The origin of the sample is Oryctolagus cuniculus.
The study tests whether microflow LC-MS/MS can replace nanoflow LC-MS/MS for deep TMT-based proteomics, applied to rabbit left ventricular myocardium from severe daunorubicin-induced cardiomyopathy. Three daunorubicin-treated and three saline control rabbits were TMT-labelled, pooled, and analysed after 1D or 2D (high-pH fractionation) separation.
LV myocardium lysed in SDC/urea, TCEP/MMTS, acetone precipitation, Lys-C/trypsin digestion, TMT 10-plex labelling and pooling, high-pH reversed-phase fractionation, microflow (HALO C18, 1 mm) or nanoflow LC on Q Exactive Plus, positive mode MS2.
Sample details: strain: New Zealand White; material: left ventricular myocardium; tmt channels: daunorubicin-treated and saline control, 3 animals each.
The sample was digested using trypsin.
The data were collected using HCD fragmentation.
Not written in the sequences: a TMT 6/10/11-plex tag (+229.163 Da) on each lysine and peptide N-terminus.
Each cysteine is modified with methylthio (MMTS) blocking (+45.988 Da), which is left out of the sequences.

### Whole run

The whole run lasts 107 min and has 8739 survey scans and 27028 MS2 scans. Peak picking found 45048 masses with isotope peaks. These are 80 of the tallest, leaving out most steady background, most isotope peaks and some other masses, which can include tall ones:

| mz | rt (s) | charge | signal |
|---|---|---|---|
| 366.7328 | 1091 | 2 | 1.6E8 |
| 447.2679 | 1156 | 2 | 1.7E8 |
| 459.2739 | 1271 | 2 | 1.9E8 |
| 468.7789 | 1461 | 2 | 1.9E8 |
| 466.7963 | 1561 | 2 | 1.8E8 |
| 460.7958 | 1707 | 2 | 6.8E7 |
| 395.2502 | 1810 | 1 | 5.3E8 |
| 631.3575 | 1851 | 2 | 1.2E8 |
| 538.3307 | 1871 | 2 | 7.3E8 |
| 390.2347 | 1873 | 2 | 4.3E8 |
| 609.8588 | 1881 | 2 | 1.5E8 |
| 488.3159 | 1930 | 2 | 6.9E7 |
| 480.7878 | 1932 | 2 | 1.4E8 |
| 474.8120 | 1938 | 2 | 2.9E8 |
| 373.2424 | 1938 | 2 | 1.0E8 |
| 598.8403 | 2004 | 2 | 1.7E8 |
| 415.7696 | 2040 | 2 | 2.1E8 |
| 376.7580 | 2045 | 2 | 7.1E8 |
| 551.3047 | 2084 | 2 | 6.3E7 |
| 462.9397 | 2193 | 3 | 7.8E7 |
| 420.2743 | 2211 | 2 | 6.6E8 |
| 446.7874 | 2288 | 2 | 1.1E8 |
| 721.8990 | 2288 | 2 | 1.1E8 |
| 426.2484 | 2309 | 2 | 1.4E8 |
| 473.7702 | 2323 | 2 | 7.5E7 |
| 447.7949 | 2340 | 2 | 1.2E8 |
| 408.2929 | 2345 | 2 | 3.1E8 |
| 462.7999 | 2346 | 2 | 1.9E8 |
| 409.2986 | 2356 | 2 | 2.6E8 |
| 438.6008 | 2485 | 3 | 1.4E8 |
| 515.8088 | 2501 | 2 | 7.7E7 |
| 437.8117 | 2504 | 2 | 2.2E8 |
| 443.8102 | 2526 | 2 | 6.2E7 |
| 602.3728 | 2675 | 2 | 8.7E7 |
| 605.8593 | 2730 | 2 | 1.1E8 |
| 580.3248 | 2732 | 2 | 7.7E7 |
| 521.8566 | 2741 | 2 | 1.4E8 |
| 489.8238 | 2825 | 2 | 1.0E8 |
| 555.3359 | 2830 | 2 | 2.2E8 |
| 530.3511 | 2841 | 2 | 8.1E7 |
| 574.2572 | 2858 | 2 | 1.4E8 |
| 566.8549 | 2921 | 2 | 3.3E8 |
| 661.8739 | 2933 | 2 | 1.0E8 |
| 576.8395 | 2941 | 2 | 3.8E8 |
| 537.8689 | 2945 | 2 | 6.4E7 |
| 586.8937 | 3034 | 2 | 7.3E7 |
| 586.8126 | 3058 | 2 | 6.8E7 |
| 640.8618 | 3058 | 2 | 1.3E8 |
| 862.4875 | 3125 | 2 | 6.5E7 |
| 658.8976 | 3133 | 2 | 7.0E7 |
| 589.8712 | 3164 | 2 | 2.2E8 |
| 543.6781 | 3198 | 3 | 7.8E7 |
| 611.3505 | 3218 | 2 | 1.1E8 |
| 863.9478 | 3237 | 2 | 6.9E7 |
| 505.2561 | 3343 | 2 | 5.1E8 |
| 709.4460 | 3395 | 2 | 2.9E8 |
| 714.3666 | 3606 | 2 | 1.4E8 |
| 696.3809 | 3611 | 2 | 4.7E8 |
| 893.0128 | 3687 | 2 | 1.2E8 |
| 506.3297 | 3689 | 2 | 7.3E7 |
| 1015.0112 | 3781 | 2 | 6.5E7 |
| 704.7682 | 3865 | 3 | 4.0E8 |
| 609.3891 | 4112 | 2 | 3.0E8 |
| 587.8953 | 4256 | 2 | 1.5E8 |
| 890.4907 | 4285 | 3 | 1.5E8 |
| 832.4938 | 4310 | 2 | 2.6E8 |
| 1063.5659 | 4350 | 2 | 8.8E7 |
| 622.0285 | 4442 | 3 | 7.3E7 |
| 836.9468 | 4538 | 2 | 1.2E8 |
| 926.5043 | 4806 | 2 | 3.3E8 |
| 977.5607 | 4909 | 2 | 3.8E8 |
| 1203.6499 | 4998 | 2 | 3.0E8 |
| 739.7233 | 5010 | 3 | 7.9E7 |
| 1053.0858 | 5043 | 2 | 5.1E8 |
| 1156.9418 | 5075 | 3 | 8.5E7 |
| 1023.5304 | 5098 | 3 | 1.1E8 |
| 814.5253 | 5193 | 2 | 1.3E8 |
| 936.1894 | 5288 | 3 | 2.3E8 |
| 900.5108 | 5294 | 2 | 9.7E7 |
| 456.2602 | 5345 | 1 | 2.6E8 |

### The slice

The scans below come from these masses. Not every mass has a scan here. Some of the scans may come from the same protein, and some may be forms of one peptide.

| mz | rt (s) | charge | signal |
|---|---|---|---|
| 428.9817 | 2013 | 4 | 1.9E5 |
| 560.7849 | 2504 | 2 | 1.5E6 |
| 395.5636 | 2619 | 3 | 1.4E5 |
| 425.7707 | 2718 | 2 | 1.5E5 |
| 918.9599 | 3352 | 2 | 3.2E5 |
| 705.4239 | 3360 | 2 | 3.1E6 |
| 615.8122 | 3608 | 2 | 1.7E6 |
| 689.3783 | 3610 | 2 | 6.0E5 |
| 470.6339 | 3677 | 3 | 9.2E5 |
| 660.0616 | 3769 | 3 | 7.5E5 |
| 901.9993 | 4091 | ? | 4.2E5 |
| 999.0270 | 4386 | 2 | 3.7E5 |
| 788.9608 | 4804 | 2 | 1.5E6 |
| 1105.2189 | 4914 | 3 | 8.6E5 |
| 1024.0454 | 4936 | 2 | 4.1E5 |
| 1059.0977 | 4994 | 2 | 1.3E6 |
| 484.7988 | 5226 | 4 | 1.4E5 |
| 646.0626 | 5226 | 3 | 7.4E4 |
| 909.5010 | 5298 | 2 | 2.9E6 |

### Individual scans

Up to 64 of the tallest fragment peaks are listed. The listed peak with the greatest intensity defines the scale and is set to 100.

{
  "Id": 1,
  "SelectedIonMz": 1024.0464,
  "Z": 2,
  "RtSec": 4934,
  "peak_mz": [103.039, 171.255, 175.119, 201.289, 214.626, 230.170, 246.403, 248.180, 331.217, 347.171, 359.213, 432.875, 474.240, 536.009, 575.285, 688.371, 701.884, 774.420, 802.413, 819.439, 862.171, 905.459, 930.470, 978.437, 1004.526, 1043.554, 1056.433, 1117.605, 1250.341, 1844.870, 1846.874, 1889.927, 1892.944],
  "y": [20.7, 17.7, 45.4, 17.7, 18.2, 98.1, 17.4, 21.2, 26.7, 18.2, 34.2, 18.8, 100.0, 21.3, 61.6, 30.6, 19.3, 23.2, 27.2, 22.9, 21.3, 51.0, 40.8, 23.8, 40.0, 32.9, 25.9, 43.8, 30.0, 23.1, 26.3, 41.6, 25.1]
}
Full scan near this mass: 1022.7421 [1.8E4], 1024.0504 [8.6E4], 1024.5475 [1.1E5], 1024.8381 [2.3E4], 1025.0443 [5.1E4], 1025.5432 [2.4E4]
Sequence: EN[Deamidated]TLNQLVGAAFGAAGQR
Est. probability: 0.99
Fragment ions: 474.240 = b2; 230.170 = intact tag; 575.285 = b3; 905.459 = y10; 175.119 = y1; 1117.605 = y12; 930.470 = b6; 1004.526 = y11; 359.213 = b1; 1043.554 = b7; 688.371 = b4; 802.413 = b5; 331.217 = a1; 774.420 = a5; 347.171 = internal-GAAF

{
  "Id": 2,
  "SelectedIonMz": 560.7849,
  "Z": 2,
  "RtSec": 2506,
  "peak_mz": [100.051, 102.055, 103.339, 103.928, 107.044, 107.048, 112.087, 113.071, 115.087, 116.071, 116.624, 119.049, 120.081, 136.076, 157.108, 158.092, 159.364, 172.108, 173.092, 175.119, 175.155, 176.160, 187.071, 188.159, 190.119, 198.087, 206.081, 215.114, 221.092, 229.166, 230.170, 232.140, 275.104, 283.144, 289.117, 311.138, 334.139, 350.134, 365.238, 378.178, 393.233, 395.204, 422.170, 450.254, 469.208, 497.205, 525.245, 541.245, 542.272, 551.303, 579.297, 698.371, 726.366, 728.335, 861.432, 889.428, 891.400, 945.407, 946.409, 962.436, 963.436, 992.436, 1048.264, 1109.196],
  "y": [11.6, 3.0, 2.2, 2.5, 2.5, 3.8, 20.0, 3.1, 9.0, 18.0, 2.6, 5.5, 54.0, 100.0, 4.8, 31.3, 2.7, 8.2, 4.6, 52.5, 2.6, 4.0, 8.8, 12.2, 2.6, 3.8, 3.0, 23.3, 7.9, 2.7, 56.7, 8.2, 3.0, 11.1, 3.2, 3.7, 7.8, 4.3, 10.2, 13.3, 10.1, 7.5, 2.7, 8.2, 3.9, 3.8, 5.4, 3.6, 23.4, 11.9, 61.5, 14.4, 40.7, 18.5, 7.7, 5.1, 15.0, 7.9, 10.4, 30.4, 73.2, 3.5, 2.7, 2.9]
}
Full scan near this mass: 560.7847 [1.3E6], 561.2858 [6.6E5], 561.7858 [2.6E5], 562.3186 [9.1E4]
Sequence: YGEFYGR
Est. probability: 0.99
Fragment ions: 136.076 = imm(Y); 579.297 = b3; 230.170 = intact tag; 120.081 = imm(F); 175.119 = y1; 726.366 = b4; 158.092 = y1-NH3; 542.272 = y4; 215.114 = y2-NH3; 112.087 = imm(R-NH3); 728.335 = y6; 698.371 = a4; 378.178 = y3-NH3; 551.303 = a3; 283.144 = internal-FY-CO; 365.238 = a1; 393.233 = b1; 187.071 = internal-GE; 450.254 = b2; 232.140 = y2; 221.092 = internal-YG; 334.139 = internal-GEF; 861.432 = a5; 395.204 = y3; 525.245 = y4-NH3; 889.428 = b5; 157.108 = y1-H2O; 497.205 = internal-GEFY; 311.138 = internal-FY; 102.055 = imm(E)

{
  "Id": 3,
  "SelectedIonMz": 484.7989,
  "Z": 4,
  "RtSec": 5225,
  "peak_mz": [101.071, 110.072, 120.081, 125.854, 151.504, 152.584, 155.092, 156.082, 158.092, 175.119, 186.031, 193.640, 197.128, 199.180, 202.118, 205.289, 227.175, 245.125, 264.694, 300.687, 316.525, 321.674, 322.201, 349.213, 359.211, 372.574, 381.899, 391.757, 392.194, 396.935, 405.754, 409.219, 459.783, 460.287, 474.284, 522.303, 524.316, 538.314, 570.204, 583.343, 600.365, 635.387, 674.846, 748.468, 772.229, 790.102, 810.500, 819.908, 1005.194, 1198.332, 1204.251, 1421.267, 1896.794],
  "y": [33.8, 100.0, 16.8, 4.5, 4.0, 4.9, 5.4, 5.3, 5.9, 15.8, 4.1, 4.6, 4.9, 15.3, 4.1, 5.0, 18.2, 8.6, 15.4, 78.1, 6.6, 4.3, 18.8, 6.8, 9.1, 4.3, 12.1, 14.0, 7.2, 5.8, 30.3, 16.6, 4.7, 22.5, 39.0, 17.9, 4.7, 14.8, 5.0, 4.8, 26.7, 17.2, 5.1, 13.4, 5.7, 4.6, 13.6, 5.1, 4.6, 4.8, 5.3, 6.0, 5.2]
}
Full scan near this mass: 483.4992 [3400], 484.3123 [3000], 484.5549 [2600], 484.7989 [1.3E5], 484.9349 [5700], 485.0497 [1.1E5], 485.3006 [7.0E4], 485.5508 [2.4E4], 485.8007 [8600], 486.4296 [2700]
Sequence: RVDPLHQLILLFSR
Est. probability: 0.99
Fragment ions: 110.072 = imm(H); 300.687 = b3(2+); 474.284 = b6(2+); 101.071 = imm(Q); 405.754 = b5(2+); 600.365 = b3; 227.175 = internal-LI; 522.303 = y4; 635.387 = y5; 120.081 = imm(F); 409.219 = y3; 175.119 = y1; 199.180 = internal-LI-CO; 538.314 = b7(2+); 810.500 = b5; 748.468 = y6; 359.211 = b7(3+); 245.125 = y2-NH3; 392.194 = y3-NH3; 349.213 = b4(2+); 316.525 = b6(3+); 158.092 = y1-NH3; 583.343 = b3-NH3; 193.640 = b1(2+)

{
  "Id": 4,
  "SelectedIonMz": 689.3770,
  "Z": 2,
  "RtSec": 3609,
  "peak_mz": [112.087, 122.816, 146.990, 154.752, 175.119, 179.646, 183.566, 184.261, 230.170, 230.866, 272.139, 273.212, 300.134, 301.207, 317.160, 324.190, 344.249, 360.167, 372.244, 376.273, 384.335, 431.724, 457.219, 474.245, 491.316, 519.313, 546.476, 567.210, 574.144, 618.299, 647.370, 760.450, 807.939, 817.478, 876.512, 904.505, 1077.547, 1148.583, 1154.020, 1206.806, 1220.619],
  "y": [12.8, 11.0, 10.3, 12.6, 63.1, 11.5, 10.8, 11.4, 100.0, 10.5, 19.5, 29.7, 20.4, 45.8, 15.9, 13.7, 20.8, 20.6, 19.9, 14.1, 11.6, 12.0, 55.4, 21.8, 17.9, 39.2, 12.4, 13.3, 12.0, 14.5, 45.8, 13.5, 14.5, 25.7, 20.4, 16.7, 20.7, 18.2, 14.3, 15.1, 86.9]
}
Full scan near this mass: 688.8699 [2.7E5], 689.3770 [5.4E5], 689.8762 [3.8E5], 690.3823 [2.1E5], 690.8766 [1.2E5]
Sequence: AAFQLGSPW[Oxidation]R
Est. probability: 0.65
Alternatives: AAFQLGSP[Oxidation]WR 0.05
Fragment ions for the first candidate: 230.170 = intact tag; 175.119 = y1; 457.219 = y3-NH3; 301.207 = b1; 647.370 = b4; 519.313 = b3; 273.212 = a1; 817.478 = b6; 474.245 = y3; 344.249 = a2; 1077.547 = y9; 360.167 = y2-NH3; 300.134 = internal-PW[Oxidation]; 876.512 = a7; 372.244 = b2; 272.139 = internal-PW[Oxidation]-CO; 491.316 = a3; 904.505 = b7; 618.299 = y5; 760.450 = b5; 112.087 = imm(R-NH3)

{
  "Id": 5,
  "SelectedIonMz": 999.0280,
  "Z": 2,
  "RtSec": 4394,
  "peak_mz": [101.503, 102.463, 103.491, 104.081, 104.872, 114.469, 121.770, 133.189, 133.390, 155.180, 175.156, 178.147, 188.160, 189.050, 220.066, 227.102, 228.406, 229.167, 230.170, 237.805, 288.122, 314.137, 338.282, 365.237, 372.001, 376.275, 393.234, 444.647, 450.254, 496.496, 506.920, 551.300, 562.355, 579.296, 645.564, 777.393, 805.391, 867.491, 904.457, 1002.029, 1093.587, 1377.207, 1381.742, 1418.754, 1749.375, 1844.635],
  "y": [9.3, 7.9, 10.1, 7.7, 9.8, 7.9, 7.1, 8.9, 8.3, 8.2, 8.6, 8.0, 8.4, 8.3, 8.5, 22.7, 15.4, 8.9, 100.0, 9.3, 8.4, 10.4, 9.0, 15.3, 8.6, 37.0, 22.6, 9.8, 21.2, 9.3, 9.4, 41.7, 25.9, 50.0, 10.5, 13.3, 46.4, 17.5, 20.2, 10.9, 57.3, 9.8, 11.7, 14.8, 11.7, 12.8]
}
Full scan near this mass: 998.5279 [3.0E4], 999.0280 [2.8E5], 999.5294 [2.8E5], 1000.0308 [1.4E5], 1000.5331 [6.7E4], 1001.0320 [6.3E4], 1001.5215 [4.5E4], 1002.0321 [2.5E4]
Sequence: YGEPEVPESAFWK
Est. probability: 0.99
Fragment ions: 230.170 = intact tag; 1093.587 = y7; 579.296 = b3; 805.391 = b5; 551.300 = a3; 376.275 = y1; 562.355 = y2; 227.102 = internal-EP; 393.234 = b1; 450.254 = b2; 904.457 = b6; 867.491 = y5; 365.237 = a1; 1418.754 = y10; 777.393 = a5; 314.137 = internal-PES

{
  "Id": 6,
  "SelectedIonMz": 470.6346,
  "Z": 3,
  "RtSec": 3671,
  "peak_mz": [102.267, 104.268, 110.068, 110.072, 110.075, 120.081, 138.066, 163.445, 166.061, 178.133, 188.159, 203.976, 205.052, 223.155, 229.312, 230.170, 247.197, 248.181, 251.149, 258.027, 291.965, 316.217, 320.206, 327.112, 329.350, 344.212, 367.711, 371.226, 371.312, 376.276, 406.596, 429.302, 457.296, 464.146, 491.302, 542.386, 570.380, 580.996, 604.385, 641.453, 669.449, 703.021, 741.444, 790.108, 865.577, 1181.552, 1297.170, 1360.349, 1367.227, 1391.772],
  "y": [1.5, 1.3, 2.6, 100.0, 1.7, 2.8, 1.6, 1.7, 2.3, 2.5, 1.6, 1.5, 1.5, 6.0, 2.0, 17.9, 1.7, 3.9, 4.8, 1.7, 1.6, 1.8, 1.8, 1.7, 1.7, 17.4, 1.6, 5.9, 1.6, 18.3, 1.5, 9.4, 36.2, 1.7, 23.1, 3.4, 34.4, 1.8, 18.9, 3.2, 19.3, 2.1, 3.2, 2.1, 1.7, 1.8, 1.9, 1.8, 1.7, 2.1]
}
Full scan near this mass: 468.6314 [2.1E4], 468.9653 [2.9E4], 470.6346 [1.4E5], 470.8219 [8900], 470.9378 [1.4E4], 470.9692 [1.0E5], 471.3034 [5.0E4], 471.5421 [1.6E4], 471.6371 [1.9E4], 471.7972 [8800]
Sequence: NLLVHLDK
Est. probability: 0.99
Fragment ions: 110.072 = imm(H); 457.296 = b2; 570.380 = b3; 491.302 = y2; 669.449 = b4; 604.385 = y3; 376.276 = y1; 230.170 = intact tag; 344.212 = b1; 429.302 = a2; 223.155 = internal-HL-CO; 371.226 = y4(2+); 251.149 = internal-HL; 542.386 = a3; 641.453 = a4; 741.444 = y4; 316.217 = a1

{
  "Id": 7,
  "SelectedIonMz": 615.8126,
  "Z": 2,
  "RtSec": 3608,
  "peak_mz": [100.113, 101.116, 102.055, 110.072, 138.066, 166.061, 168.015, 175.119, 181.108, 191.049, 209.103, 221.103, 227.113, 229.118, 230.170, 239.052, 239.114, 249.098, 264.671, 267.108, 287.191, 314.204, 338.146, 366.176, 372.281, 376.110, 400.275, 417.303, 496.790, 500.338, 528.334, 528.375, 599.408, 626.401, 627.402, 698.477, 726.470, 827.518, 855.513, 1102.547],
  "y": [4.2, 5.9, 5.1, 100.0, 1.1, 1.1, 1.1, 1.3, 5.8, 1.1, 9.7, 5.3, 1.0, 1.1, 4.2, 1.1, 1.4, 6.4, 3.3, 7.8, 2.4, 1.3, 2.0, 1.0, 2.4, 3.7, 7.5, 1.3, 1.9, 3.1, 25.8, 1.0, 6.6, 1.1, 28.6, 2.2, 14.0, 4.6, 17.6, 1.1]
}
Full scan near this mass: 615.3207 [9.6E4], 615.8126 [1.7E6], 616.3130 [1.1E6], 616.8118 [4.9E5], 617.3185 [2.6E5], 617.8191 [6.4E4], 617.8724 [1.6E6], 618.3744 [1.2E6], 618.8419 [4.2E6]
Sequence: GLQVVEHAC
Est. probability: 0.99
Fragment ions: 110.072 = imm(H); 627.402 = b4; 528.334 = b3; 855.513 = b6; 726.470 = b5; 209.103 = internal-HA; 267.108 = internal-EH; 400.275 = b2; 599.408 = a4; 249.098 = internal-EH-H2O; 181.108 = internal-HA-CO; 102.055 = imm(E); 827.518 = a6; 230.170 = intact tag; 376.110 = y3; 500.338 = a3; 287.191 = b1; 372.281 = a2; 698.477 = a5; 338.146 = internal-EHA; 496.790 = b7(2+); 239.114 = internal-EH-CO; 168.015 = y1; 239.052 = y2; 229.118 = internal-VE; 366.176 = internal-VEH

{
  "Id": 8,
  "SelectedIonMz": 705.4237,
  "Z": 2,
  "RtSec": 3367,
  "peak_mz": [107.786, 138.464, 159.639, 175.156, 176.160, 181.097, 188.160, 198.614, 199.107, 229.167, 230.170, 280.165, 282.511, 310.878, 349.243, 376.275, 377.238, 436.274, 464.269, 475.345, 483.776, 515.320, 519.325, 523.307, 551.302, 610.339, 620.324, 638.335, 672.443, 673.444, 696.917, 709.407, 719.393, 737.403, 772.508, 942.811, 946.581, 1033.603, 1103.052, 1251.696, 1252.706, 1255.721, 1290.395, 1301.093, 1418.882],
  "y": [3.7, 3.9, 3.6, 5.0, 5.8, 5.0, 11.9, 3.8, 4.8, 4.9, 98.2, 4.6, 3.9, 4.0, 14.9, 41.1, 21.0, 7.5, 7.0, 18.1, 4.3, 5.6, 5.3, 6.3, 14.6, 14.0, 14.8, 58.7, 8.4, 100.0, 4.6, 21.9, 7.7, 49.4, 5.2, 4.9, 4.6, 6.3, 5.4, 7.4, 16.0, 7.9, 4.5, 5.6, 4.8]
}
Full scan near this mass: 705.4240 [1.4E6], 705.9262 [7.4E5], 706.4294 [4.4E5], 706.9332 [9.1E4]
Sequence: FSSSVPTVK
Est. probability: 0.99
Fragment ions: 673.444 = y4; 230.170 = intact tag; 638.335 = b4; 737.403 = b5; 376.275 = y1; 709.407 = a5; 377.238 = b1; 475.345 = y2; 349.243 = a1; 620.324 = b4-H2O; 551.302 = b3; 610.339 = a4; 719.393 = b5-H2O; 436.274 = a2; 464.269 = b2; 523.307 = a3; 1033.603 = y8; 772.508 = y5; 181.097 = internal-PT-H2O; 199.107 = internal-PT; 946.581 = y7

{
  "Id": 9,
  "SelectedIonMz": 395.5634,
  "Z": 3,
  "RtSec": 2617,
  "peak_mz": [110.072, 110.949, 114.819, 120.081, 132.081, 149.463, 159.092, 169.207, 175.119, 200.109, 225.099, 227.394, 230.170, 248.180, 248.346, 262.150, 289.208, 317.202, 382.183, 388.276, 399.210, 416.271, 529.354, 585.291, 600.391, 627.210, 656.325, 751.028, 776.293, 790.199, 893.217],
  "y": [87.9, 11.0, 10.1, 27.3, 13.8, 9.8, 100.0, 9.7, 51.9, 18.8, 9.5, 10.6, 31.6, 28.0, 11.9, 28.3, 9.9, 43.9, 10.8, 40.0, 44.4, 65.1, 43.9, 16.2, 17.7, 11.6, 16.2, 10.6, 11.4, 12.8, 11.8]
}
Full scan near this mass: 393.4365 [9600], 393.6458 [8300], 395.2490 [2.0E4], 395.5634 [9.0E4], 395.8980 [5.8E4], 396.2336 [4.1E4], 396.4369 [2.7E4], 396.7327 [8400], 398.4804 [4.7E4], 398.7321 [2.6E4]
Sequence: SVLAWHSR
Est. probability: 0.99
Fragment ions: 159.092 = imm(W); 110.072 = imm(H); 416.271 = b2; 175.119 = y1; 399.210 = y3; 529.354 = b3; 317.202 = b1; 388.276 = a2; 230.170 = intact tag; 262.150 = y2; 200.109 = y3(2+); 600.391 = b4; 656.325 = y5; 585.291 = y4; 382.183 = y3-NH3; 289.208 = a1; 225.099 = internal-HS

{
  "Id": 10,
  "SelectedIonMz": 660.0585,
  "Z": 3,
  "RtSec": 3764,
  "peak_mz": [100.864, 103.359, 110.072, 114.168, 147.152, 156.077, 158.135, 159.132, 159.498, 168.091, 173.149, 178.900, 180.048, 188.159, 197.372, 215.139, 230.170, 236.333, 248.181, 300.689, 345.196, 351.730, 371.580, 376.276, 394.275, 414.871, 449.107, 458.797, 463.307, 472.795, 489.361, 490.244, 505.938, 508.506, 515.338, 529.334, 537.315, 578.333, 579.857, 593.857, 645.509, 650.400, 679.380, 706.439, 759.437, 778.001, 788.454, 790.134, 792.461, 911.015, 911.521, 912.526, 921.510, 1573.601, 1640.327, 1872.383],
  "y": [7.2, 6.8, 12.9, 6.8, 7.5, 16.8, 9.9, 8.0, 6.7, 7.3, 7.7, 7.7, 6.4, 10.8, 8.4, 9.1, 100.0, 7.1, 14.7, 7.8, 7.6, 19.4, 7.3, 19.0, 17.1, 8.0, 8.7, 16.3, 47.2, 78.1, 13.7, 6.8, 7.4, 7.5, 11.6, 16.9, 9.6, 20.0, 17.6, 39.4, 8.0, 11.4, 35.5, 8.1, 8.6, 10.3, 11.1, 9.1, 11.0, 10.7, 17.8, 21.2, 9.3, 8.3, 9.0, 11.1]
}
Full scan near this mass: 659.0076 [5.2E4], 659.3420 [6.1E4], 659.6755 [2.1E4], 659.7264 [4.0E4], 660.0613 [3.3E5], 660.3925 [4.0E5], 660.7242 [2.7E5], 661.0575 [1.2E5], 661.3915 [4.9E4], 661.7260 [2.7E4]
Sequence: DKLELEITDSK
Est. probability: 0.90
Fragment ions: 230.170 = intact tag; 472.795 = b4(2+); 463.307 = y2; 593.857 = b6(2+); 679.380 = y4; 578.333 = y3; 351.730 = b2(2+); 376.276 = y1; 529.334 = b5(2+); 650.400 = b7(2+); 792.461 = y5; 921.510 = y6; 345.196 = b1

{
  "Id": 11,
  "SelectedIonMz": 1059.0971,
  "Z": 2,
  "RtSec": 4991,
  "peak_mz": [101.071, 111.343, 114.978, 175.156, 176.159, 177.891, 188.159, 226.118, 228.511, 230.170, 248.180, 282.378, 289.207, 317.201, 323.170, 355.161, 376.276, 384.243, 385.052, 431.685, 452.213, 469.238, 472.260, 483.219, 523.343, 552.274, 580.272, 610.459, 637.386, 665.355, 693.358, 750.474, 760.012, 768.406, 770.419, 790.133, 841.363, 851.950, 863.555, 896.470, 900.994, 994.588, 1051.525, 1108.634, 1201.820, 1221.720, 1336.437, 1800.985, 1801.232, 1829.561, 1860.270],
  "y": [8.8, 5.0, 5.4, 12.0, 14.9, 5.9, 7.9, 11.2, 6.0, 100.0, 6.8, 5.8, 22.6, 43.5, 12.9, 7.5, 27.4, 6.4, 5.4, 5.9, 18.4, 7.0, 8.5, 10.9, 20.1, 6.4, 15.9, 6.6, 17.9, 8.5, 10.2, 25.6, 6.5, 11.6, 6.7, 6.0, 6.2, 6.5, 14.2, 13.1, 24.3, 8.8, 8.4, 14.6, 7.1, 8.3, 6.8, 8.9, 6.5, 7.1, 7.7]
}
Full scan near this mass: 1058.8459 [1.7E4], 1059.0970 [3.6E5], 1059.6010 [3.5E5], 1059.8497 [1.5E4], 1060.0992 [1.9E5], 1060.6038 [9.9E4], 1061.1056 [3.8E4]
Sequence: SPPQEQINMLLNFK
Est. probability: 0.99
Fragment ions: 230.170 = intact tag; 317.201 = b1; 376.276 = y1; 750.474 = y4; 900.994 = y13(2+); 289.207 = a1; 523.343 = y2; 452.213 = internal-PPQE; 637.386 = y3; 580.272 = internal-PPQEQ; 1108.634 = y7; 863.555 = y5; 896.470 = b6; 323.170 = internal-PPQ; 768.406 = b5; 483.219 = internal-PQEQ; 693.358 = internal-PPQEQI; 1800.985 = y13; 101.071 = imm(Q); 994.588 = y6; 472.260 = internal-INML; 1221.720 = y8; 355.161 = internal-PQE

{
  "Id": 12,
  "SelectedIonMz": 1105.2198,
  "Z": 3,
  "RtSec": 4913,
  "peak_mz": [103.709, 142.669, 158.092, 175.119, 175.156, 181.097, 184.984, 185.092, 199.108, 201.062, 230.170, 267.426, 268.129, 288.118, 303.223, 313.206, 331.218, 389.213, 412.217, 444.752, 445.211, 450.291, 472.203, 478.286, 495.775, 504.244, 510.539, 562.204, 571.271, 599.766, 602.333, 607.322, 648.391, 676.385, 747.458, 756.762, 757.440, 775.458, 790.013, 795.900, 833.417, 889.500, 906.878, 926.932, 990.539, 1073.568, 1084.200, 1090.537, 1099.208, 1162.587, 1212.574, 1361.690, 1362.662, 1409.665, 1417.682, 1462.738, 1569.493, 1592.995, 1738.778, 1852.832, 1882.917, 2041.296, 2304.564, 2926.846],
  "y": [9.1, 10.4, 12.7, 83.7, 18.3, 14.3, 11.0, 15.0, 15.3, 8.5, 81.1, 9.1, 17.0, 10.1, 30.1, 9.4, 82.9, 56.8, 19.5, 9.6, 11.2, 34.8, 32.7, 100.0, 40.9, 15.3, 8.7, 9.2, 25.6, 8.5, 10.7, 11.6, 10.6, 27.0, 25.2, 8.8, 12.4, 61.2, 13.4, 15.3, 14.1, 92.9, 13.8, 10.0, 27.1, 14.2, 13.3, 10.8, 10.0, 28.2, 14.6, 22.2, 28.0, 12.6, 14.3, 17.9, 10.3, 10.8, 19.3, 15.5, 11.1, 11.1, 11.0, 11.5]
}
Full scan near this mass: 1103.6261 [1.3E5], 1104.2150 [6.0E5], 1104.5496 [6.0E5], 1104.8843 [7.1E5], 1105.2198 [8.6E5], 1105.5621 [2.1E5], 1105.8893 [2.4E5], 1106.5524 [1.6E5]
Sequence: TFPTVNPSTGEVICQVAEGDKEDVDR selected as M+3
Est. probability: 0.90
Alternatives: TFPTVNPSTGEVICQ[Deamidated]VAEGDKEDVDR selected as M+2 0.05
Fragment ions for the first candidate: 478.286 = b2; 889.500 = b6; 175.119 = y1; 331.218 = b1; 230.170 = intact tag; 775.458 = b5; 389.213 = y3; 495.775 = y6(2+); 450.291 = a2; 472.203 = internal-PSTGE; 303.223 = a1; 1162.587 = y8; 1362.662 = y10; 990.539 = y6; 676.385 = b4; 571.271 = internal-PSTGEV; 747.458 = a5; 412.217 = internal-PTVN; 1738.778 = y13; 504.244 = y4; 199.108 = internal-PT; 185.092 = internal-PS; 181.097 = internal-PT-H2O; 1073.568 = b8; 158.092 = y1-NH3; 757.440 = b5-H2O; 602.333 = internal-DKE; 648.391 = a4; 288.118 = internal-TGE

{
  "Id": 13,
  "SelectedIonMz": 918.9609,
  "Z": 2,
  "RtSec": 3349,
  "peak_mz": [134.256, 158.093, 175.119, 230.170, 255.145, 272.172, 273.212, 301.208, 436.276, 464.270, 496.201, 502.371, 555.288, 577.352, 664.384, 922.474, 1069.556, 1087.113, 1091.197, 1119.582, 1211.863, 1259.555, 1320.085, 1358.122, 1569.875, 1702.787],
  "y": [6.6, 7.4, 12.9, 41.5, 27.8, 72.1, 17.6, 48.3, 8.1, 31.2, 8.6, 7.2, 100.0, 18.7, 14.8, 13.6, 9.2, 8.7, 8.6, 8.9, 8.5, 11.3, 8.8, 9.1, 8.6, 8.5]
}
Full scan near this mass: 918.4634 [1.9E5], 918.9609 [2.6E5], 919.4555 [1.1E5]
Sequence: AYLSSGGGFPDGPEPR selected as M+1
Est. probability: 0.99
Fragment ions: 555.288 = y5; 272.172 = y2; 301.208 = b1; 230.170 = intact tag; 464.270 = b2; 255.145 = y2-NH3; 577.352 = b3; 273.212 = a1; 664.384 = b4; 922.474 = b8; 175.119 = y1; 1259.555 = y13; 1069.556 = b9; 496.201 = internal-PDGPE; 436.276 = a2; 158.093 = y1-NH3

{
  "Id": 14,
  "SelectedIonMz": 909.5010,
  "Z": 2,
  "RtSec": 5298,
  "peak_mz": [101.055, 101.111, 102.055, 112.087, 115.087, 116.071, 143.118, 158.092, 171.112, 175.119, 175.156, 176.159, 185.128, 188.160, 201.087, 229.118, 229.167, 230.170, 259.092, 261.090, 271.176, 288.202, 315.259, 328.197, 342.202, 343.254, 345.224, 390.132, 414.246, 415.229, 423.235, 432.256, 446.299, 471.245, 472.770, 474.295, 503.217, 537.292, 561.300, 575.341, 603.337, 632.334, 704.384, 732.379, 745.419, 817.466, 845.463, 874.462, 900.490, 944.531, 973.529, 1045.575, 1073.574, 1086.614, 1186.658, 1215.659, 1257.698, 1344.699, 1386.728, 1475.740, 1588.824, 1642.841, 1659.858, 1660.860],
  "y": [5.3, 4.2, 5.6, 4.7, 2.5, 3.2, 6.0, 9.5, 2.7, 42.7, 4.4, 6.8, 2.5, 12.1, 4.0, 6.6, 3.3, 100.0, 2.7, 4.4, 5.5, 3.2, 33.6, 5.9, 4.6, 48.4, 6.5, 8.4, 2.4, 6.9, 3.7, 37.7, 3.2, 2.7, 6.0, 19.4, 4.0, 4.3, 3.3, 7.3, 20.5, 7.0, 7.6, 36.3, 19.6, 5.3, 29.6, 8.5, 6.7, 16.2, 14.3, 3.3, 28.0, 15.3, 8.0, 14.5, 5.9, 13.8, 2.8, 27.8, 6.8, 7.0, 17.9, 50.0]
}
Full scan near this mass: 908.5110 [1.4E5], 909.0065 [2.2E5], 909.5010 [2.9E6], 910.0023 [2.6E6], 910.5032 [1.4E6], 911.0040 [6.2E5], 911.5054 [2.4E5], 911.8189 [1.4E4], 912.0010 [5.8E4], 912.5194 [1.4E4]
Sequence: LMEEIVELAESGIR
Est. probability: 0.99
Fragment ions: 230.170 = intact tag; 343.254 = b1; 175.119 = y1; 432.256 = y4; 732.379 = b4; 315.259 = a1; 845.463 = b5; 1073.574 = b7; 1475.740 = y13; 603.337 = b3; 745.419 = y7; 474.295 = b2; 944.531 = b6; 1086.614 = y10; 1215.659 = y11; 973.529 = y9; 1344.699 = y12; 158.092 = y1-NH3; 874.462 = y8; 390.132 = internal-MEE; 1186.658 = b8; 704.384 = a4; 575.341 = a3; 632.334 = y6; 415.229 = y4-NH3; 900.490 = precursor-H2O(2+); 229.118 = internal-VE; 345.224 = y3; 143.118 = internal-GI-CO; 328.197 = y3-NH3; 1257.698 = b9; 102.055 = imm(E); 271.176 = y2-NH3; 817.466 = a5; 112.087 = imm(R-NH3); 342.202 = internal-EIV; 261.090 = internal-ME; 201.087 = internal-AE; 503.217 = internal-MEEI; 1045.575 = a7; 561.300 = y5; 288.202 = y2; 446.299 = a2; 1386.728 = b10; 471.245 = internal-EEIV; 171.112 = internal-GI; 259.092 = internal-EE; 185.128 = internal-LA; 414.246 = y4-H2O

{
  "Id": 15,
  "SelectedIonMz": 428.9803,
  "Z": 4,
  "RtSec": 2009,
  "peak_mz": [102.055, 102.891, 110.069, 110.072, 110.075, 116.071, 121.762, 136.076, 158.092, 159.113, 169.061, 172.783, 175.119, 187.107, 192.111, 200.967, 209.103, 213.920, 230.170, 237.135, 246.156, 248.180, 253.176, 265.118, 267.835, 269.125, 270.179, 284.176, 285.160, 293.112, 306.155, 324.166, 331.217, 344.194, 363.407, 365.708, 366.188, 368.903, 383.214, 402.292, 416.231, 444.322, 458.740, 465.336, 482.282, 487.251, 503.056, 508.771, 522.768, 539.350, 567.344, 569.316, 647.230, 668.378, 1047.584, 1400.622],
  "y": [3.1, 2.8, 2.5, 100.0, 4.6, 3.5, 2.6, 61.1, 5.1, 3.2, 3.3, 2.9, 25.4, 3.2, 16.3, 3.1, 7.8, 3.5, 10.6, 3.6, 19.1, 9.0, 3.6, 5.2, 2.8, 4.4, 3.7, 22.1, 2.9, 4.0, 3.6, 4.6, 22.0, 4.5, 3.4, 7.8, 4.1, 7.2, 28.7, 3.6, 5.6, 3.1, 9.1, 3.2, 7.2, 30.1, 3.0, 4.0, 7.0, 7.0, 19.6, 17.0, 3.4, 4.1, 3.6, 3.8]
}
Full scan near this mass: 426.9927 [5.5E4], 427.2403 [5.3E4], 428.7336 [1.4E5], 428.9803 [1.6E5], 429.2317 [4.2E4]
Sequence: TVHYEGGAVSVHAR selected as M+1
Est. probability: 0.90
Fragment ions: 110.072 = imm(H); 136.076 = imm(Y); 487.251 = b7(2+); 383.214 = y3; 175.119 = y1; 284.176 = b3(2+); 331.217 = b1; 567.344 = b3; 246.156 = y2; 569.316 = y5; 192.111 = y3(2+); 230.170 = intact tag; 458.740 = b6(2+); 209.103 = internal-HA; 365.708 = b4(2+); 482.282 = y4; 539.350 = a3; 522.768 = b8(2+); 265.118 = internal-YE-CO; 158.092 = y1-NH3; 324.166 = internal-SVH; 668.378 = y6; 366.188 = y3-NH3; 293.112 = internal-YE; 306.155 = internal-SVH-H2O; 237.135 = internal-VH; 402.292 = a2; 159.113 = internal-VS-CO; 187.107 = internal-VS; 102.055 = imm(E); 285.160 = y5(2+)

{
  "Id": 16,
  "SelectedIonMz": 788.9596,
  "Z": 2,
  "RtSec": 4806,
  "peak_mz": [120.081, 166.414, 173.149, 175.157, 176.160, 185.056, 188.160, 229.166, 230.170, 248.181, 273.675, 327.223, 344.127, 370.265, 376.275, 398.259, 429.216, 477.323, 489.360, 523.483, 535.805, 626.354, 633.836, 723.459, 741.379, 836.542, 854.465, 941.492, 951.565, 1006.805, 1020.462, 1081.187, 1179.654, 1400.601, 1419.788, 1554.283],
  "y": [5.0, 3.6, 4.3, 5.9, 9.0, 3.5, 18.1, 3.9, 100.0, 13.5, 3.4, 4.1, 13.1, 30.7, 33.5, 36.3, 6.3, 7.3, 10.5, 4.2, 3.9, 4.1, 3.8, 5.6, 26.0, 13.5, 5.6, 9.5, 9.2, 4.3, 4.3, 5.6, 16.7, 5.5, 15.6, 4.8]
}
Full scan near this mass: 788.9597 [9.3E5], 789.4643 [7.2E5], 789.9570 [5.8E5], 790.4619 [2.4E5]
Sequence: PAPMDLSFIK
Est. probability: 0.99
Fragment ions: 230.170 = intact tag; 398.259 = b2; 376.275 = y1; 370.265 = a2; 741.379 = b5; 1179.654 = y8; 836.542 = y5; 344.127 = internal-PMD; 489.360 = y2; 941.492 = b7; 951.565 = y6; 723.459 = y4; 854.465 = b6; 120.081 = imm(F); 327.223 = b1; 626.354 = b4

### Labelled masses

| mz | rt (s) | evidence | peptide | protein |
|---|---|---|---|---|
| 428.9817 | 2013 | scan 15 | TVHYEGGAVSVHAR selected as M+1 | RYR2 |
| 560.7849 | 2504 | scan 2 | YGEFYGR | RYR2 |
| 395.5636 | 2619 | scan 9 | SVLAWHSR | NUDT12 |
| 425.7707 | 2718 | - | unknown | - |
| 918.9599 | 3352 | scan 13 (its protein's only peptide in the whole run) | AYLSSGGGFPDGPEPR selected as M+1 | ARVCF (rests on one peptide) |
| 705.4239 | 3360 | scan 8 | FSSSVPTVK | ALDH6A1 |
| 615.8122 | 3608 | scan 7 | GLQVVEHAC | ALDH6A1 |
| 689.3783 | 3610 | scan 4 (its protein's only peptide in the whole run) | AAFQLGSPW[Oxidation]R (uncertain) | ALDH2, if the peptide is right (rests on one peptide) |
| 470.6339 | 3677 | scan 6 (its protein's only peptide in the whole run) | NLLVHLDK | GB1/RHD3-type G domain-containing protein (G1SKC9) (rests on one peptide) |
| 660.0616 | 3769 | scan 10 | DKLELEITDSK | USO1 |
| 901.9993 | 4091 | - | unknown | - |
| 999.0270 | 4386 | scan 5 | YGEPEVPESAFWK | RYR2 |
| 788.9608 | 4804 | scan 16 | PAPMDLSFIK | RYR2 |
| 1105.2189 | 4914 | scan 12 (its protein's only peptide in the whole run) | TFPTVNPSTGEVICQVAEGDKEDVDR selected as M+3 | ALDH2 (rests on one peptide) |
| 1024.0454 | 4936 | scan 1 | EN[Deamidated]TLNQLVGAAFGAAGQR | ALDH6A1 |
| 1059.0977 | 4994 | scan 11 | SPPQEQINMLLNFK | RYR2 |
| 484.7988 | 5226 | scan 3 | RVDPLHQLILLFSR | RYR2 |
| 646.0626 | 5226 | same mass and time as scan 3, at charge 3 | RVDPLHQLILLFSR | RYR2 |
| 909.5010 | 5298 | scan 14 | LMEEIVELAESGIR | RYR2 |

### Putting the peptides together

- Scans 1, 7 and 8: 3 peptides of Methylmalonate-semialdehyde/malonate-semialdehyde dehydrogenase [acylating], mitochondrial (ALDH6A1, G1U460). These scans cover residues 31-39, 139-147 and 297-314 of its 533 residues.
- Scans 2, 3, 5, 11, 14, 15 and 16: 7 peptides of Ryanodine receptor 2 (RYR2, P30957). These scans cover residues 259-272, 978-987, 1967-1980, 3215-3228, 3661-3674, 4471-4483 and 4659-4665 of its 4969 residues.